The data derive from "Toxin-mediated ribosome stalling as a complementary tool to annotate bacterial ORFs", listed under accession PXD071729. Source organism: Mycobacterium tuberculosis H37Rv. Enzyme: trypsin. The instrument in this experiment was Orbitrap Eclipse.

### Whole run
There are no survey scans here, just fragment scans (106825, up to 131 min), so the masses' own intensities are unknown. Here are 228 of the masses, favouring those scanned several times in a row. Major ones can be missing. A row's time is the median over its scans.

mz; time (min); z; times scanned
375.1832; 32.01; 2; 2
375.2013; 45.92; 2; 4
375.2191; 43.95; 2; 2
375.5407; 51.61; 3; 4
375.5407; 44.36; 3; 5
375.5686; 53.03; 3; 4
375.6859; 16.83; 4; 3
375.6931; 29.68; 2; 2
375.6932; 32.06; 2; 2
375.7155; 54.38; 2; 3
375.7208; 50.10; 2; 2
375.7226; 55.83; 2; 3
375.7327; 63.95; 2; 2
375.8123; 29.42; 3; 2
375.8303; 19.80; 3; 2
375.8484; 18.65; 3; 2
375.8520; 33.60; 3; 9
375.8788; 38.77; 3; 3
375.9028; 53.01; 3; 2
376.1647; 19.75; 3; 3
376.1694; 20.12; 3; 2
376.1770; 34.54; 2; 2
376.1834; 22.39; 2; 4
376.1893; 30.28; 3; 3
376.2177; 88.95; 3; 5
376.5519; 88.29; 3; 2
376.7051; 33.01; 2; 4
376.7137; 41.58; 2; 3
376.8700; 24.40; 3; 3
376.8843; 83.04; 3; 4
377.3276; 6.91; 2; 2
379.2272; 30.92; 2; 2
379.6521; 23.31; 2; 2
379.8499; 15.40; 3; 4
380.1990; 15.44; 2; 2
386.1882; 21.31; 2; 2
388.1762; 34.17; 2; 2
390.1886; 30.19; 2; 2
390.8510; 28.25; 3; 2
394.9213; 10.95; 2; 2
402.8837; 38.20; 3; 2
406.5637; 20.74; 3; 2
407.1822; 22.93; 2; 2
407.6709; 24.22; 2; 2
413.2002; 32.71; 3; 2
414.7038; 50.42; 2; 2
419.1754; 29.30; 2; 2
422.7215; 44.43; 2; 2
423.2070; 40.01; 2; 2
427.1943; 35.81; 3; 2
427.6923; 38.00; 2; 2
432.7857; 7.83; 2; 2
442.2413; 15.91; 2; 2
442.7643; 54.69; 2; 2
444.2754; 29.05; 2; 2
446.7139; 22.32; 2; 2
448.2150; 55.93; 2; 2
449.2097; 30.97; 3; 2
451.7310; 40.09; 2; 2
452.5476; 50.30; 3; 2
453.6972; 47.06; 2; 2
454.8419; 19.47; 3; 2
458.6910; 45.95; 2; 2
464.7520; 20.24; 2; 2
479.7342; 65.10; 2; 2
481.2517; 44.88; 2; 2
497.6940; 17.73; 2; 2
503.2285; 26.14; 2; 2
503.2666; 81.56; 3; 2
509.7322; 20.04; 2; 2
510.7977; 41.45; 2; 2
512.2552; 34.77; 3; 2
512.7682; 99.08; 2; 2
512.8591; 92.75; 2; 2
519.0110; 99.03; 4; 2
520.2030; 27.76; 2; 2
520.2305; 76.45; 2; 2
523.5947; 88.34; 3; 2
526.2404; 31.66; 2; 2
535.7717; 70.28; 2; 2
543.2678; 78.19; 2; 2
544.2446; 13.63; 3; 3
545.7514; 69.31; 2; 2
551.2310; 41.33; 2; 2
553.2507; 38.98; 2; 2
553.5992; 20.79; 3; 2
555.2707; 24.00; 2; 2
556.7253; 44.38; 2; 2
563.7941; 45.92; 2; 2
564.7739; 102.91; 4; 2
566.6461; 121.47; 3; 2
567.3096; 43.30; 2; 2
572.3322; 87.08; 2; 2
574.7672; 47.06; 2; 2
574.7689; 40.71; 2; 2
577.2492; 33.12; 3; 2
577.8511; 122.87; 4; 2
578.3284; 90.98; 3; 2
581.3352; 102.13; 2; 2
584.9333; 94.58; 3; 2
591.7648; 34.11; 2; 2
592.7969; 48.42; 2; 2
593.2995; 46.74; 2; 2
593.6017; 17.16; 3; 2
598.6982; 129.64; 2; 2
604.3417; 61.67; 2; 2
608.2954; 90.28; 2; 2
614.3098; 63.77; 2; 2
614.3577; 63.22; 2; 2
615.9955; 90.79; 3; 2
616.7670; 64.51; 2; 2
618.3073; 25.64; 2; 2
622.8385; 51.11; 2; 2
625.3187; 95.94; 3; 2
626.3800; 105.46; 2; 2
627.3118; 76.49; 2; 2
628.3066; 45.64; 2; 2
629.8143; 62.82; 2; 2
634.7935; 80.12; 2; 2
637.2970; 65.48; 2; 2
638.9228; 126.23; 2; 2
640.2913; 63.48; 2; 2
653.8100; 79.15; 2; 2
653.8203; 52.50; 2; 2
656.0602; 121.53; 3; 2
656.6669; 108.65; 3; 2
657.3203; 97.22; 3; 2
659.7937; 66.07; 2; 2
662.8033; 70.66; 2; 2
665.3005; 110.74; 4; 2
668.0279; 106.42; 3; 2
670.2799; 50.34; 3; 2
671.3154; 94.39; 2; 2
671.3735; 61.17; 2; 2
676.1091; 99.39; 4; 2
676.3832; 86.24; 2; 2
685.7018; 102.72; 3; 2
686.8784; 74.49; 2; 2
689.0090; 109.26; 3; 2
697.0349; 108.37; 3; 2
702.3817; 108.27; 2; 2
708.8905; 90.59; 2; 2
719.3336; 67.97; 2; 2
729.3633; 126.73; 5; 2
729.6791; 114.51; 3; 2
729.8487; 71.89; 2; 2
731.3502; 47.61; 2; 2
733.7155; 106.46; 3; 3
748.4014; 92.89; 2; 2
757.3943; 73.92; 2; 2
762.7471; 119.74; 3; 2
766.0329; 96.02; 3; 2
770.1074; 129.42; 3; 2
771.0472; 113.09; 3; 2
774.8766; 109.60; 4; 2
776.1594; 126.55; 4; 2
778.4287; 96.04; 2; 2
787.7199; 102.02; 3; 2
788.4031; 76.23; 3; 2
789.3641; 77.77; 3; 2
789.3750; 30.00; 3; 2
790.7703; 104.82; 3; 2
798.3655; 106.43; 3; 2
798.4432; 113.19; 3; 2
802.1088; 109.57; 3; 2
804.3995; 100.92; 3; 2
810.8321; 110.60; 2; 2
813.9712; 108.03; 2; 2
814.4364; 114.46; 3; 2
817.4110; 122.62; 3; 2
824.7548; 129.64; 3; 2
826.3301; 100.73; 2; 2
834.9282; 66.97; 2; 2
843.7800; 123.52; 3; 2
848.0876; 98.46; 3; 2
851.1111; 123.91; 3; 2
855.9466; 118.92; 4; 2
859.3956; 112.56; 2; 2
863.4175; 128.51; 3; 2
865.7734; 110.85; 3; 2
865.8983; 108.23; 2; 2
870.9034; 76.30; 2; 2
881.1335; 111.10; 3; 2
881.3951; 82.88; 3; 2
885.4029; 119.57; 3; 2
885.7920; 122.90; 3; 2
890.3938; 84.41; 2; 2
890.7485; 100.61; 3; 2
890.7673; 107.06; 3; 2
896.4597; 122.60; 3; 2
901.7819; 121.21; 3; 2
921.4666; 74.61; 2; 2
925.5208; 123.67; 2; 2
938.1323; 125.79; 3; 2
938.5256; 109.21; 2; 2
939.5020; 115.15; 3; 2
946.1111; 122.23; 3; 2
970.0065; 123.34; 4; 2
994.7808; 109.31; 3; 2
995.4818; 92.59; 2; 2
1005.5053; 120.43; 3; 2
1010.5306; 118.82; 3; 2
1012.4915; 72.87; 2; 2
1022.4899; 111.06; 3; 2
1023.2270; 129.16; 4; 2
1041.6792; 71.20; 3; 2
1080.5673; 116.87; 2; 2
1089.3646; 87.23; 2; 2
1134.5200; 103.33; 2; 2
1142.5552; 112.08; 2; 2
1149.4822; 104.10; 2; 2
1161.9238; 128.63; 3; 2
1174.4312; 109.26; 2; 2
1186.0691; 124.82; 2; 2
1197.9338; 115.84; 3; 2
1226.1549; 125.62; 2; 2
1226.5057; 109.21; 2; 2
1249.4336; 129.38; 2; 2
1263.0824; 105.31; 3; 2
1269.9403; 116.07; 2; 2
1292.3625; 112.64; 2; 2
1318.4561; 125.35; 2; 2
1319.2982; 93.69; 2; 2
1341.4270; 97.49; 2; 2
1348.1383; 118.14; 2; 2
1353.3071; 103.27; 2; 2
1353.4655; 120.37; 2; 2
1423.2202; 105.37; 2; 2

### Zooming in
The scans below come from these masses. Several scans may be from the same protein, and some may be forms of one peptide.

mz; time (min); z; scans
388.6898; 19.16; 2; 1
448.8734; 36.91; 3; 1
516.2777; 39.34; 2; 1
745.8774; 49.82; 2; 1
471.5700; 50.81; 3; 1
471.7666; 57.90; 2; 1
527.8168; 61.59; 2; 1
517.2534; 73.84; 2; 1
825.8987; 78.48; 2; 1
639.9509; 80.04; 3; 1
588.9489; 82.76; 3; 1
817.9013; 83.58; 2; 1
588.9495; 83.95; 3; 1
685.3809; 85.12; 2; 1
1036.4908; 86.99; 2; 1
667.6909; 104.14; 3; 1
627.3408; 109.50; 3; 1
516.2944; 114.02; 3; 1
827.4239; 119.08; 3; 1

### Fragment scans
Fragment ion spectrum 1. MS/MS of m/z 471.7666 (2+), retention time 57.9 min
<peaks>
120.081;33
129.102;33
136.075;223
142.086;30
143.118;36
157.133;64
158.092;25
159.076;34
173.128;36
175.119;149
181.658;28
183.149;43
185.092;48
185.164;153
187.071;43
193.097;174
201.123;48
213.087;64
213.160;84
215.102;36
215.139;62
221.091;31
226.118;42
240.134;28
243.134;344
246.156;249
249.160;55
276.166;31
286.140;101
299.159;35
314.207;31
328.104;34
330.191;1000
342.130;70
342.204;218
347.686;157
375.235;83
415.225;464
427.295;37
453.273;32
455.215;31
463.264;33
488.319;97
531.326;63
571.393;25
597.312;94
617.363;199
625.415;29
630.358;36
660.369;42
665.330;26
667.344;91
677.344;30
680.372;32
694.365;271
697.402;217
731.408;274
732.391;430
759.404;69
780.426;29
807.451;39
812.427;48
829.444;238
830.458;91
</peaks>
Possible peptides:
1) LPDELVTR [confident]
From: Hydroxylase (Rv3094c, O05773)
Peaks accounted for: 175.119 [y1], 276.166 [y2], 375.235 [y3], 488.319 [y4], 617.363 [y5], 732.391 [y6], 829.444 [y7], 415.225 [y7(2+)], 455.215 [b4], 158.092 [y1-17], 183.149 [a2], 314.207 [int LVT], 342.130 [int PDE], 342.204 [int ELV]

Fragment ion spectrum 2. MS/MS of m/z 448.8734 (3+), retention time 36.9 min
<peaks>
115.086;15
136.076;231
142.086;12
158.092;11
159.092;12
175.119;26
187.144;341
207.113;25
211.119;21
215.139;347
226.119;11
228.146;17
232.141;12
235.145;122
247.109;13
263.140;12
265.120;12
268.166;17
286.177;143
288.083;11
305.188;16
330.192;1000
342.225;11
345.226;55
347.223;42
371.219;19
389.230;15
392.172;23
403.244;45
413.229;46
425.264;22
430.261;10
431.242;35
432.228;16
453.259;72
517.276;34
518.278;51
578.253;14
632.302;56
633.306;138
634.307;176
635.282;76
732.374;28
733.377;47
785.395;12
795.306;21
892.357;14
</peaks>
Possible peptides:
1) ARPQPC[Carbamidomethyl]GWC[Carbamidomethyl]GR [fairly confident]
From: Uncharacterized protein (J8J21_16860, A0ABD4Q2A1)
Peaks accounted for: 175.119 [y1], 232.141 [y2], 392.172 [y3], 578.253 [y4], 635.282 [y5], 795.306 [y6], 892.357 [y7], 228.146 [b2], 453.259 [b4], 158.092 [y1-17], 211.119 [b2-17], 425.264 [a4], 159.092 [imm(W)]

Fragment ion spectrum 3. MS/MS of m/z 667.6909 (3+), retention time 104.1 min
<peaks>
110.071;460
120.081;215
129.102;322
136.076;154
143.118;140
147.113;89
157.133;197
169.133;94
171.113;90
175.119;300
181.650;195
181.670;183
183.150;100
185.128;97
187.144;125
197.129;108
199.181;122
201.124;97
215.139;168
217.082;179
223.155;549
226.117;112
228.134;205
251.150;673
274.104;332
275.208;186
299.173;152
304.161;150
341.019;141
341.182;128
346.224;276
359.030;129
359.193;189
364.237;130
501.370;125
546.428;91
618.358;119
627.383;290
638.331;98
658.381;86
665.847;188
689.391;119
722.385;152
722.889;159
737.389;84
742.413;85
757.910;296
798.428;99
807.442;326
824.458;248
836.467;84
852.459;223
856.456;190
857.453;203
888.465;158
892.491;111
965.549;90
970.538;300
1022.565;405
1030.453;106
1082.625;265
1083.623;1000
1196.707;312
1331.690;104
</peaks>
Possible peptides:
1) TDGIVALGGGHGLYATLSAAR picked at isotope +1 [confident]
From: Putative gluconeogenesis factor (Rv1422, P9WMU5)
Peaks accounted for: 175.119 [y1], 618.358 [y6], 689.391 [y7], 852.459 [y8], 965.549 [y9], 1022.565 [y10], 665.847 [y14(2+)], 722.385 [y15(2+)], 757.910 [y16(2+)], 807.442 [y17(2+)], 892.491 [y19(2+)], 217.082 [b2], 274.104 [b3], 798.428 [y17-18(2+)], 228.134 [int LGG], 299.173 [int ALGG], 110.071 [imm(H)], 136.076 [imm(Y)], 722.889 [y15(2+) 13C]

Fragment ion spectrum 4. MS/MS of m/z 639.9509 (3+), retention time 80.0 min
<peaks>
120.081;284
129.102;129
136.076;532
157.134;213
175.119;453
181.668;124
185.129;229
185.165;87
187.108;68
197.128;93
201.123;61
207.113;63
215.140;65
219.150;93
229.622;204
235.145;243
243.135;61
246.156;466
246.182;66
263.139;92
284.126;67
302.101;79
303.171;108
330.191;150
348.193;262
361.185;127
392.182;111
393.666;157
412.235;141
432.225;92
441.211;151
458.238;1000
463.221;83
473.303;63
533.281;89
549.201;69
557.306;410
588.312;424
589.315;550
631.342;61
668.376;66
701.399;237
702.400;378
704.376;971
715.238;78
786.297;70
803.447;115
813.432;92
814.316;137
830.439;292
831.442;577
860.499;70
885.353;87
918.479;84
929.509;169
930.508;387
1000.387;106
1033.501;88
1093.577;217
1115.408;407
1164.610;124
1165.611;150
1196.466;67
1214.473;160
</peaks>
Possible peptides:
1) GTGSHDC[Carbamidomethyl]VADDVFVPADR [confident]
From: Hydroxylase (Rv3094c, O05773)
Peaks accounted for: 175.119 [y1], 361.185 [y3], 458.238 [y4], 229.622 [y4(2+)], 557.306 [y5], 704.376 [y6], 803.447 [y7], 918.479 [y8], 1033.501 [y9], 814.316 [b8], 885.353 [b9], 1000.387 [b10], 1115.408 [b11], 1214.473 [b12], 441.211 [y4-17], 549.201 [b11-18(2+)], 1196.466 [b12-18], 284.126 [int PAD], 302.101 [int ADD], 120.081 [imm(F)]
Probable second peptide in the scan: IAYVEIGVADAR/2 at m/z 638.85, with 185.129 [b2], 246.156 [y2], 348.193 [b3], 432.225 [y4], 588.312 [y6], 701.399 [y7], 830.439 [y8], 929.509 [y9]

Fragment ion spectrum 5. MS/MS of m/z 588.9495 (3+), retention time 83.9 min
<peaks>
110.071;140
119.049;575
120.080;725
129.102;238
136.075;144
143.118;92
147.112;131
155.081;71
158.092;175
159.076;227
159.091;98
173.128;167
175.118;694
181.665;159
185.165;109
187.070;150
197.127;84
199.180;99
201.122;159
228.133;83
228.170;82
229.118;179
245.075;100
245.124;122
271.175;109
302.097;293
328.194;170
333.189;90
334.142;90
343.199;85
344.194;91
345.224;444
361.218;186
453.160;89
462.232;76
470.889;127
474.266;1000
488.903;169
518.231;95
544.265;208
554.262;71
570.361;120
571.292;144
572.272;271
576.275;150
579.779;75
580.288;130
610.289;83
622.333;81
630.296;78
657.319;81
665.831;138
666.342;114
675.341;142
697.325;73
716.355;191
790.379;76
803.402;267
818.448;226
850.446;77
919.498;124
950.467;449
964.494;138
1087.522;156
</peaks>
Possible peptides:
1) DAFTATAHFQVNEASR [confident]
From: Hydroxylase (Rv3094c, O05773)
Peaks accounted for: 175.118 [y1], 333.189 [y3], 462.232 [y4], 576.275 [y5], 675.341 [y6], 803.402 [y7], 950.467 [y8], 1087.522 [y9], 544.265 [y9(2+)], 579.779 [y10(2+)], 665.831 [y12(2+)], 716.355 [y13(2+)], 187.070 [b2], 334.142 [b3], 158.092 [y1-17], 245.124 [y2-17], 657.319 [y6-18], 159.076 [a2], 110.071 [imm(H)], 120.080 [imm(F)]

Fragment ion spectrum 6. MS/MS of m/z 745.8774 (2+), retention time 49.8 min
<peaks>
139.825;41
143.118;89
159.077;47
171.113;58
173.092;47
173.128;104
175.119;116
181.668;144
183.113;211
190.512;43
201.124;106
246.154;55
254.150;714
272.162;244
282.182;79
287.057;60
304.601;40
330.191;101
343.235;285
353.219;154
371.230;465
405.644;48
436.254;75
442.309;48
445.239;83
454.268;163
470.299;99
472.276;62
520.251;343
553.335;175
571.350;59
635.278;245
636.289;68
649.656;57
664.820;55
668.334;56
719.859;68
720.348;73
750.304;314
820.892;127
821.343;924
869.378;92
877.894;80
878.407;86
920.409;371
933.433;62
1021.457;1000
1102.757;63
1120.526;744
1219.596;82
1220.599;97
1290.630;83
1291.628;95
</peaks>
Possible peptides:
1) VTAVVTVADDGGSSGR [confident]
From: Putative gluconeogenesis factor (Rv1422, P9WMU5)
Peaks accounted for: 175.119 [y1], 520.251 [y6], 635.278 [y7], 750.304 [y8], 821.343 [y9], 920.409 [y10], 1021.457 [y11], 1120.526 [y12], 1219.596 [y13], 1290.630 [y14], 201.124 [b2], 272.162 [b3], 371.230 [b4], 470.299 [b5], 571.350 [b6], 183.113 [b2-18], 254.150 [b3-18], 353.219 [b4-18], 553.335 [b6-18], 173.128 [a2], 343.235 [a4], 143.118 [int AV-28], 171.113 [int AV], 173.092 [int TA], 1220.599 [y13 13C], 1291.628 [y14 13C]

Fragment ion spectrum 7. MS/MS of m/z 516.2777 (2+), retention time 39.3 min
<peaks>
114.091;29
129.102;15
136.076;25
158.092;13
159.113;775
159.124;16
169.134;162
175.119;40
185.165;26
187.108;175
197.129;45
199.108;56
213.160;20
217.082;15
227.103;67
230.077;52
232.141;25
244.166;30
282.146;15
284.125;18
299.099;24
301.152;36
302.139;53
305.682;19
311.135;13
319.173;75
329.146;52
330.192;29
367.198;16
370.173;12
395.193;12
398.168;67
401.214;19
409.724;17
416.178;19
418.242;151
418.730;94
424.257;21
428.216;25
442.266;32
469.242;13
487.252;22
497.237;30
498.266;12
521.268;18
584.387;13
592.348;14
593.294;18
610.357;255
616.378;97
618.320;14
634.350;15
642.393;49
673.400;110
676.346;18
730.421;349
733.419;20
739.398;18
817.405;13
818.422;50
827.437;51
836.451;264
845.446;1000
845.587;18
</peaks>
Possible peptides:
1) SVDGGVVVSGR [confident]
From: Hydroxylase (Rv3094c, O05773)
Peaks accounted for: 175.119 [y1], 232.141 [y2], 319.173 [y3], 418.242 [y4], 616.378 [y6], 673.400 [y7], 730.421 [y8], 845.446 [y9], 187.108 [b2], 302.139 [b3], 416.178 [b5], 158.092 [y1-17], 401.214 [y4-17], 827.437 [y9-18], 284.125 [b3-18], 398.168 [b5-18], 497.237 [b6-18], 159.113 [a2], 230.077 [int DGG], 329.146 [int VDGG]

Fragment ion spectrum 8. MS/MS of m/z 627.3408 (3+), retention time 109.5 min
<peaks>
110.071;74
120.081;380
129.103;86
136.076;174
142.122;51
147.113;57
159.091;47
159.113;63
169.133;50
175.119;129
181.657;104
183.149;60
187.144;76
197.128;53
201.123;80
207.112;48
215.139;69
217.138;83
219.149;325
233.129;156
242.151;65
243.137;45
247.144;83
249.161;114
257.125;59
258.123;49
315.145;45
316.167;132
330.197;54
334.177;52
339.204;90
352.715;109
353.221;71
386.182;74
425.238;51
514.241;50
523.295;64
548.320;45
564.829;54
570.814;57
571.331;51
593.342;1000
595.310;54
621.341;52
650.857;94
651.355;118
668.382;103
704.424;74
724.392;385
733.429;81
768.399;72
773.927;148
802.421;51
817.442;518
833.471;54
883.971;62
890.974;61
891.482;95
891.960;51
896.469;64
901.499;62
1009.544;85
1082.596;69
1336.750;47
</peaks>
Possible peptides:
1) VFSVFDGPIVDRPLYR [confident]
From: Hydroxylase (Rv3094c, O05773)
Peaks accounted for: 175.119 [y1], 548.320 [y4], 704.424 [y5], 352.715 [y5(2+)], 564.829 [y9(2+)], 593.342 [y10(2+)], 650.857 [y11(2+)], 724.392 [y12(2+)], 773.927 [y13(2+)], 817.442 [y14(2+)], 890.974 [y15(2+)], 247.144 [b2], 334.177 [b3], 802.421 [y6-17], 901.499 [y7-17], 316.167 [b3-18], 219.149 [a2], 621.341 [p-18(3+)], 425.238 [int PIVD], 120.081 [imm(F)], 136.076 [imm(Y)], 651.355 [y11(2+) 13C], 891.482 [y15(2+) 13C]

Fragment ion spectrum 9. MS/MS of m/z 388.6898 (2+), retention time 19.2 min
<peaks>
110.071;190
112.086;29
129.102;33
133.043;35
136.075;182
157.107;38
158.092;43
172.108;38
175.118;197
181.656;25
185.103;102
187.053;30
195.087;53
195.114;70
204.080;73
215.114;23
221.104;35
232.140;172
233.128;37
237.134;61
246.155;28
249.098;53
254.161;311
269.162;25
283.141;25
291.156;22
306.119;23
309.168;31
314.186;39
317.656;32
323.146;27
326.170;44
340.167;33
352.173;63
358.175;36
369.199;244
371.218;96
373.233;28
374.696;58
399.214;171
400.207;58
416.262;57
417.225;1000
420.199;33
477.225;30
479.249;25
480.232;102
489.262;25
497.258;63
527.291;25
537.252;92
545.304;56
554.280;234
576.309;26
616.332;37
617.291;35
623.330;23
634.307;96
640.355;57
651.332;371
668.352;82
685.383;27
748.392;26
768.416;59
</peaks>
Possible peptides:
1) C[Carbamidomethyl]AEAVAR [fairly confident]
From: Hydroxylase (Rv3094c, O05773)
Peaks accounted for: 175.118 [y1], 246.155 [y2], 416.262 [y4], 545.304 [y5], 616.332 [y6], 157.107 [y1-18], 158.092 [y1-17], 527.291 [y5-18], 133.043 [a1], 204.080 [a2], 112.086 [imm(R-17)]
Probable second peptide in the scan: RPYPPGQHGR/3 at m/z 388.87, with 232.140 [y2], 254.161 [b2], 369.199 [y3], 417.225 [b3], 497.258 [y4], 554.280 [y5], 651.332 [y6], 668.352 [b6]

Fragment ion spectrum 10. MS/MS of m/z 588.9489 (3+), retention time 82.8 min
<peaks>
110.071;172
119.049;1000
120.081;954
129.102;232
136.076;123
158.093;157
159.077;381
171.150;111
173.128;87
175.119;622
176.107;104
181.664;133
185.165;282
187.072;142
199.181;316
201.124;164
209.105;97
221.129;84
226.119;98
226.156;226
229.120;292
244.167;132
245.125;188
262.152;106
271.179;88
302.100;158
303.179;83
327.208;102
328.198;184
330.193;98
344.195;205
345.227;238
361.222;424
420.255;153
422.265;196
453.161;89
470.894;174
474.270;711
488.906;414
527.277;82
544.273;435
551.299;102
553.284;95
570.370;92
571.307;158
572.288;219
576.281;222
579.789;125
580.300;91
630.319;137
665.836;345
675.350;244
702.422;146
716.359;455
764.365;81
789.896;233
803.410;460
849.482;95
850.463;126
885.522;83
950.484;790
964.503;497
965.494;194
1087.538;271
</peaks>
The same precursor as scan 5. Shared peaks include scan 5's y6, y7, y8, y9, y9(2+), y10(2+), y12(2+) and y13(2+).
Possible peptides:
1) DAFTATAHFQVNEASR [confident]
From: Hydroxylase (Rv3094c, O05773)
Peaks accounted for: 175.119 [y1], 262.152 [y2], 576.281 [y5], 675.350 [y6], 803.410 [y7], 950.484 [y8], 1087.538 [y9], 544.273 [y9(2+)], 579.789 [y10(2+)], 630.319 [y11(2+)], 665.836 [y12(2+)], 716.359 [y13(2+)], 789.896 [y14(2+)], 187.072 [b2], 158.093 [y1-17], 245.125 [y2-17], 159.077 [a2], 209.105 [int AH], 110.071 [imm(H)], 120.081 [imm(F)]

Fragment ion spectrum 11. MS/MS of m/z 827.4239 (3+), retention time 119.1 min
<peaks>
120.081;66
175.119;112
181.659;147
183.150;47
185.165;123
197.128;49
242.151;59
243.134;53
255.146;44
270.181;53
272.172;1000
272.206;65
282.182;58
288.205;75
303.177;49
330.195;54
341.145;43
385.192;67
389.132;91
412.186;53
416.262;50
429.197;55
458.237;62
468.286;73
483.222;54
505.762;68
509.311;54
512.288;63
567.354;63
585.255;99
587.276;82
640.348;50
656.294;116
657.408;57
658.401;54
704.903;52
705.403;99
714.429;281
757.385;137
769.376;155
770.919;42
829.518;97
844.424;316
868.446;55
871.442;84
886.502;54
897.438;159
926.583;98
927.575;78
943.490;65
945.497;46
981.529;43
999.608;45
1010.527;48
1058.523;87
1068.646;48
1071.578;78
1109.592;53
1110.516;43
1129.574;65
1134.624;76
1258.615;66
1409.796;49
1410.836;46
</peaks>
Possible peptides:
1) VLPMC[Carbamidomethyl]PVALQIEADVSGLEADPR [confident]
From: Putative gluconeogenesis factor (Rv1422, P9WMU5)
Peaks accounted for: 175.119 [y1], 272.172 [y2], 458.237 [y4], 587.276 [y5], 757.385 [y7], 844.424 [y8], 943.490 [y9], 1058.523 [y10], 1258.615 [y12], 868.446 [b8], 981.529 [b9], 1109.592 [b10], 255.146 [y2-17], 185.165 [a2], 389.132 [int PMC[Carbamidomethyl]], 429.197 [int IEAD], 509.311 [int PVALQ], 585.255 [int PMC[Carbamidomethyl]PV], 656.294 [int PMC[Carbamidomethyl]PVA]
Probable second peptide in the scan: VSPLAVQMIMPNGAAAVIGLQLGAR/3 at m/z 826.46, with 303.177 [y3], 416.262 [y4], 468.286 [b5], 567.354 [b6], 657.408 [y6], 714.429 [y7], 926.583 [y9]

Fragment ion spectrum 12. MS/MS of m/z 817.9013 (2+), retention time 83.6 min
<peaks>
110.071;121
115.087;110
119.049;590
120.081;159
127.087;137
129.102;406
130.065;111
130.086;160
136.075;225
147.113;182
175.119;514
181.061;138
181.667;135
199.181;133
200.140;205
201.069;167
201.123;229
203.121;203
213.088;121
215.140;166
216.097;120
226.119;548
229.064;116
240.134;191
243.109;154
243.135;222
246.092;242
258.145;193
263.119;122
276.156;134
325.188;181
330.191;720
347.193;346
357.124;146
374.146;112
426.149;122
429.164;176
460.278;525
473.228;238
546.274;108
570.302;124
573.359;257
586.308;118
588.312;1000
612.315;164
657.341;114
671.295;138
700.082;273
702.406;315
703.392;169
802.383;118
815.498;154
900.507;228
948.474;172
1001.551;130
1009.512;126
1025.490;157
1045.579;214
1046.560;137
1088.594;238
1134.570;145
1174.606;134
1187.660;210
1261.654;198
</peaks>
Possible peptides:
1) MNQSETEIEILAEK [confident]
From: Hydroxylase (Rv3094c, O05773)
Peaks accounted for: 147.113 [y1], 276.156 [y2], 347.193 [y3], 460.278 [y4], 573.359 [y5], 702.406 [y6], 815.498 [y7], 1045.579 [y9], 1261.654 [y11], 246.092 [b2], 374.146 [b3], 129.102 [y1-18], 130.086 [y1-17], 258.145 [y2-18], 229.064 [b2-17], 357.124 [b3-17], 473.228 [int ETEI]

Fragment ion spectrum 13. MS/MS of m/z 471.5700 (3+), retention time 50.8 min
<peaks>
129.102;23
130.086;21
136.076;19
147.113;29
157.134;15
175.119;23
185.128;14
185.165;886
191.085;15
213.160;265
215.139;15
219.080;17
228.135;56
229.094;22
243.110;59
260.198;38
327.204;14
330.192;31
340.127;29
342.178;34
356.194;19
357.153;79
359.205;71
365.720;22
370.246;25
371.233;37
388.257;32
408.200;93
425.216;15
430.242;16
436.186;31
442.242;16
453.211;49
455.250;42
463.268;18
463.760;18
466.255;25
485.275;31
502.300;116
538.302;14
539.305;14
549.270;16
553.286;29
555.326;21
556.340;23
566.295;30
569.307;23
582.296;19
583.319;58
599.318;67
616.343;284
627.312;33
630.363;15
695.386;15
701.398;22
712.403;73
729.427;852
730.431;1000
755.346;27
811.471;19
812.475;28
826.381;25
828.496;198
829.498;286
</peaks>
Possible peptides:
1) M[Oxidation]ALAALASDSPHGR [fairly confident]
From: Putative gluconeogenesis factor (Rv1422, P9WMU5)
Peaks accounted for: 175.119 [y1], 466.255 [y4], 553.286 [y5], 755.346 [y7], 826.381 [y8], 219.080 [b2], 191.085 [a2]
Probable second peptide in the scan: IVINNQLK/2 at m/z 471.29, with 147.113 [y1], 213.160 [b2], 260.198 [y2], 388.257 [y3], 502.300 [y4], 616.343 [y5], 729.427 [y6], 828.496 [y7]

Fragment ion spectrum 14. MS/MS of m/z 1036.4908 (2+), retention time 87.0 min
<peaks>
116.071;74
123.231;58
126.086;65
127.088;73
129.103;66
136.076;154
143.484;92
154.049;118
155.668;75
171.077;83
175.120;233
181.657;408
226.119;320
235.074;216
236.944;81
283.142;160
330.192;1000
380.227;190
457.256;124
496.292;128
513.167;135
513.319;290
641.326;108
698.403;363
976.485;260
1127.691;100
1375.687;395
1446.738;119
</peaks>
Possible peptides:
1) SM[Oxidation]YDLAGGTAIYDNAPLQR [fairly confident]
From: Hydroxylase (Rv3094c, O05773)
Peaks accounted for: 175.120 [y1], 513.319 [y4], 698.403 [y6], 976.485 [y8], 1375.687 [y13], 1446.738 [y14], 235.074 [b2], 513.167 [b4], 496.292 [y4-17], 171.077 [b2-64], 283.142 [int NAP], 136.076 [imm(Y)]

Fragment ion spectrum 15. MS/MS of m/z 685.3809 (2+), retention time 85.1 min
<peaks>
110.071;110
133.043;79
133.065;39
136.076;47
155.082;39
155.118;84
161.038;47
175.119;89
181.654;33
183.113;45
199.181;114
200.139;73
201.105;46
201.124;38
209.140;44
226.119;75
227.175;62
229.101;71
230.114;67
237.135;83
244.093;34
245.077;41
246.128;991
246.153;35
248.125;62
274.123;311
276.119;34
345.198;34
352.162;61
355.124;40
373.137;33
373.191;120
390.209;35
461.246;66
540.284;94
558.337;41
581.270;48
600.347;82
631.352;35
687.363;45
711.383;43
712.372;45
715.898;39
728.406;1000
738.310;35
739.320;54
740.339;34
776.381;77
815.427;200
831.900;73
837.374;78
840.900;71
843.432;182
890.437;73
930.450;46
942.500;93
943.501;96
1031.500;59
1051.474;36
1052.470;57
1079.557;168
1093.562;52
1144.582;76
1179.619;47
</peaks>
Possible peptides: unassigned

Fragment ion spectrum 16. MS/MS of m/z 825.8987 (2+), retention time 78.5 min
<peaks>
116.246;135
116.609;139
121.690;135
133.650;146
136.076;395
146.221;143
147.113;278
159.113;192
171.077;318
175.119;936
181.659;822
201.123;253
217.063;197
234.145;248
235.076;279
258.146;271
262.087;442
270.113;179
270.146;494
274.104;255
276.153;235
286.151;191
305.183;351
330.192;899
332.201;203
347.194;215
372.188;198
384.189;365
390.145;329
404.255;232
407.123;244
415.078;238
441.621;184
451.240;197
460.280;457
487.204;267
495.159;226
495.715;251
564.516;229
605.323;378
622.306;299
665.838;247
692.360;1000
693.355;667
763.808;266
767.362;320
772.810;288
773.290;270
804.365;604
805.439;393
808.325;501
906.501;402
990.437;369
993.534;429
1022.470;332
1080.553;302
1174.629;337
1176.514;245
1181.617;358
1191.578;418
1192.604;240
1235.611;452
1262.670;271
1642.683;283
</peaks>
Compared with scan 12, this peptide measures about 15.99 Da heavier. Recurring here: scan 12's y1, y2, y3 and y4. Shifted by that mass: scan 12's b2 to 262.087, b3 to 390.145.
Possible peptides:
1) M[Oxidation]NQSETEIEILAEK [fairly confident]
From: Hydroxylase (Rv3094c, O05773)
Peaks accounted for: 147.113 [y1], 276.153 [y2], 347.194 [y3], 460.280 [y4], 1174.629 [y10], 262.087 [b2], 390.145 [b3], 258.146 [y2-18]

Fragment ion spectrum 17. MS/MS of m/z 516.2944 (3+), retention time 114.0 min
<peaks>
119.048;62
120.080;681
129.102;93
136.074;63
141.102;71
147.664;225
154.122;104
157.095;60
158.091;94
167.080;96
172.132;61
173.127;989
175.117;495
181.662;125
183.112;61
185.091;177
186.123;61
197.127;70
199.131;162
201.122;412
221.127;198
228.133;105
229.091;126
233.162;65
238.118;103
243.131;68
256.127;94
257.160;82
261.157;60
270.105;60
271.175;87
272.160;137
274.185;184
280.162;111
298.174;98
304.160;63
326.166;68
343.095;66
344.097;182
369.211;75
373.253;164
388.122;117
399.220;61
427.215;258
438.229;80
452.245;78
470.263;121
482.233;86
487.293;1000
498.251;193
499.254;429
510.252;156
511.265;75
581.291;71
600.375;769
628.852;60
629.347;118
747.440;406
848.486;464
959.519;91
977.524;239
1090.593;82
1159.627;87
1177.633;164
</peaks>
Possible peptides: no confident match

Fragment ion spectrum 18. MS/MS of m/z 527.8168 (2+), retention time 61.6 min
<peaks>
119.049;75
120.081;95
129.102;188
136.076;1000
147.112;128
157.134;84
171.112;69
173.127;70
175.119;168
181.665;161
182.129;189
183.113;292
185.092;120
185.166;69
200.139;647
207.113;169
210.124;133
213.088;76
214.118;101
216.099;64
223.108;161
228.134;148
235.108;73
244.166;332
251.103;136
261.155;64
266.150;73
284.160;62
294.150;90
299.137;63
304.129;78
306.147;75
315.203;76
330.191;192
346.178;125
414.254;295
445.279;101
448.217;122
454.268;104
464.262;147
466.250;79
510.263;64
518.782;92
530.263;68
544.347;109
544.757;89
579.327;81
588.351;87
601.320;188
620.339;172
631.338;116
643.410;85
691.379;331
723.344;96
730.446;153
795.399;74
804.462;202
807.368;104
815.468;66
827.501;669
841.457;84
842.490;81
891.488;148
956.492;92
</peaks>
Possible peptides:
1) QVPSVVALNK [confident]
From: Hydroxylase (Rv3094c, O05773)
Peaks accounted for: 147.112 [y1], 261.155 [y2], 445.279 [y4], 544.347 [y5], 643.410 [y6], 730.446 [y7], 827.501 [y8], 414.254 [y8(2+)], 228.134 [b2], 129.102 [y1-18], 210.124 [b2-18], 891.488 [b9-17], 200.139 [a2], 266.150 [int VPS-18], 284.160 [int VPS], 454.268 [int PSVVA]
Probable second peptide in the scan: YSIAAYAAPK/2 at m/z 527.78, with 244.166 [y2], 251.103 [b2], 315.203 [y3], 620.339 [y6], 691.379 [y7], 804.462 [y8]

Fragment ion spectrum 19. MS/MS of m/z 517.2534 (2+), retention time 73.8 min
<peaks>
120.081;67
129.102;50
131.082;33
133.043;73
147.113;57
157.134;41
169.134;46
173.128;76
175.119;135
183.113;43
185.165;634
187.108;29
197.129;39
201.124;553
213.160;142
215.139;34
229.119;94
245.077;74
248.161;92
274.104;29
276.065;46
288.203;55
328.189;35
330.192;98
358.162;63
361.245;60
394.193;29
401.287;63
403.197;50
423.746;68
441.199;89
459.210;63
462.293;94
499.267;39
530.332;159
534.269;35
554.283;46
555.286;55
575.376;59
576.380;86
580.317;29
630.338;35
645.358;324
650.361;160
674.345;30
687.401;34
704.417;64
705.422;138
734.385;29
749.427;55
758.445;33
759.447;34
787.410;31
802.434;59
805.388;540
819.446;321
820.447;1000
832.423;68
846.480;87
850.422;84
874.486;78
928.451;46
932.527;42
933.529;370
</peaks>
Possible peptides:
1) DLC[Carbamidomethyl]DELIR [confident]
From: Uncharacterized protein (J8J21_16860, A0ABD4Q2A1)
Peaks accounted for: 175.119 [y1], 288.203 [y2], 401.287 [y3], 530.332 [y4], 645.358 [y5], 805.388 [y6], 403.197 [y6(2+)], 229.119 [b2], 394.193 [y6-18(2+)], 201.124 [a2], 358.162 [int DEL], 133.043 [imm(C(cam))]
Probable second peptide in the scan: VLDELTLTK/2 at m/z 516.30, with 147.113 [y1], 213.160 [b2], 248.161 [y2], 328.189 [b3], 361.245 [y3], 462.293 [y4], 575.376 [y5], 704.417 [y6], 819.446 [y7], 932.527 [y8]

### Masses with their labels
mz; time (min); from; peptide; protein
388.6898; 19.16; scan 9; C[Carbamidomethyl]AEAVAR; Hydroxylase (O05773)
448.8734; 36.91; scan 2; ARPQPC[Carbamidomethyl]GWC[Carbamidomethyl]GR; Uncharacterized protein (A0ABD4Q2A1)
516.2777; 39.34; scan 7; SVDGGVVVSGR; Hydroxylase (O05773)
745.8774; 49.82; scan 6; VTAVVTVADDGGSSGR; Rv1422
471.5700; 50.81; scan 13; M[Oxidation]ALAALASDSPHGR; Rv1422
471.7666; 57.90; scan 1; LPDELVTR; Hydroxylase (O05773)
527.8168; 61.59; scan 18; QVPSVVALNK; Hydroxylase (O05773)
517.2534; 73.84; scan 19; DLC[Carbamidomethyl]DELIR; Uncharacterized protein (A0ABD4Q2A1)
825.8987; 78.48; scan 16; M[Oxidation]NQSETEIEILAEK; Hydroxylase (O05773)
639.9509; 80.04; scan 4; GTGSHDC[Carbamidomethyl]VADDVFVPADR; Hydroxylase (O05773)
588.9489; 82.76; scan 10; DAFTATAHFQVNEASR; Hydroxylase (O05773)
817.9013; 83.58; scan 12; MNQSETEIEILAEK; Hydroxylase (O05773)
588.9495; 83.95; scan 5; DAFTATAHFQVNEASR; Hydroxylase (O05773)
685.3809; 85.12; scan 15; not assigned; -
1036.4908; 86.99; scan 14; SM[Oxidation]YDLAGGTAIYDNAPLQR; Hydroxylase (O05773)
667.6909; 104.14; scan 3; TDGIVALGGGHGLYATLSAAR picked at isotope +1; Rv1422
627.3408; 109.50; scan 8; VFSVFDGPIVDRPLYR; Hydroxylase (O05773)
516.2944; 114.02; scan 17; not assigned; -
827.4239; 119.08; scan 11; VLPMC[Carbamidomethyl]PVALQIEADVSGLEADPR; Rv1422

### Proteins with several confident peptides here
- Scans 1, 4, 5, 7, 8, 9, 10, 12, 14, 16 and 18: 9 peptides of Hydroxylase (Rv3094c, O05773). These scans cover residues 1-14, 32-39, 67-73, 123-133, 156-165, 181-214, 322-340 and 344-359 of its 376 residues.
- Scans 2 and 19: 2 peptides of Uncharacterized protein (J8J21_16860, A0ABD4Q2A1). These scans cover residues 5-15 and 96-103 of its 116 residues.
- Scans 3, 6, 11 and 13: 4 peptides of Putative gluconeogenesis factor (Rv1422, P9WMU5). These scans cover residues 2-22, 28-43, 58-71 and 124-146 of its 342 residues.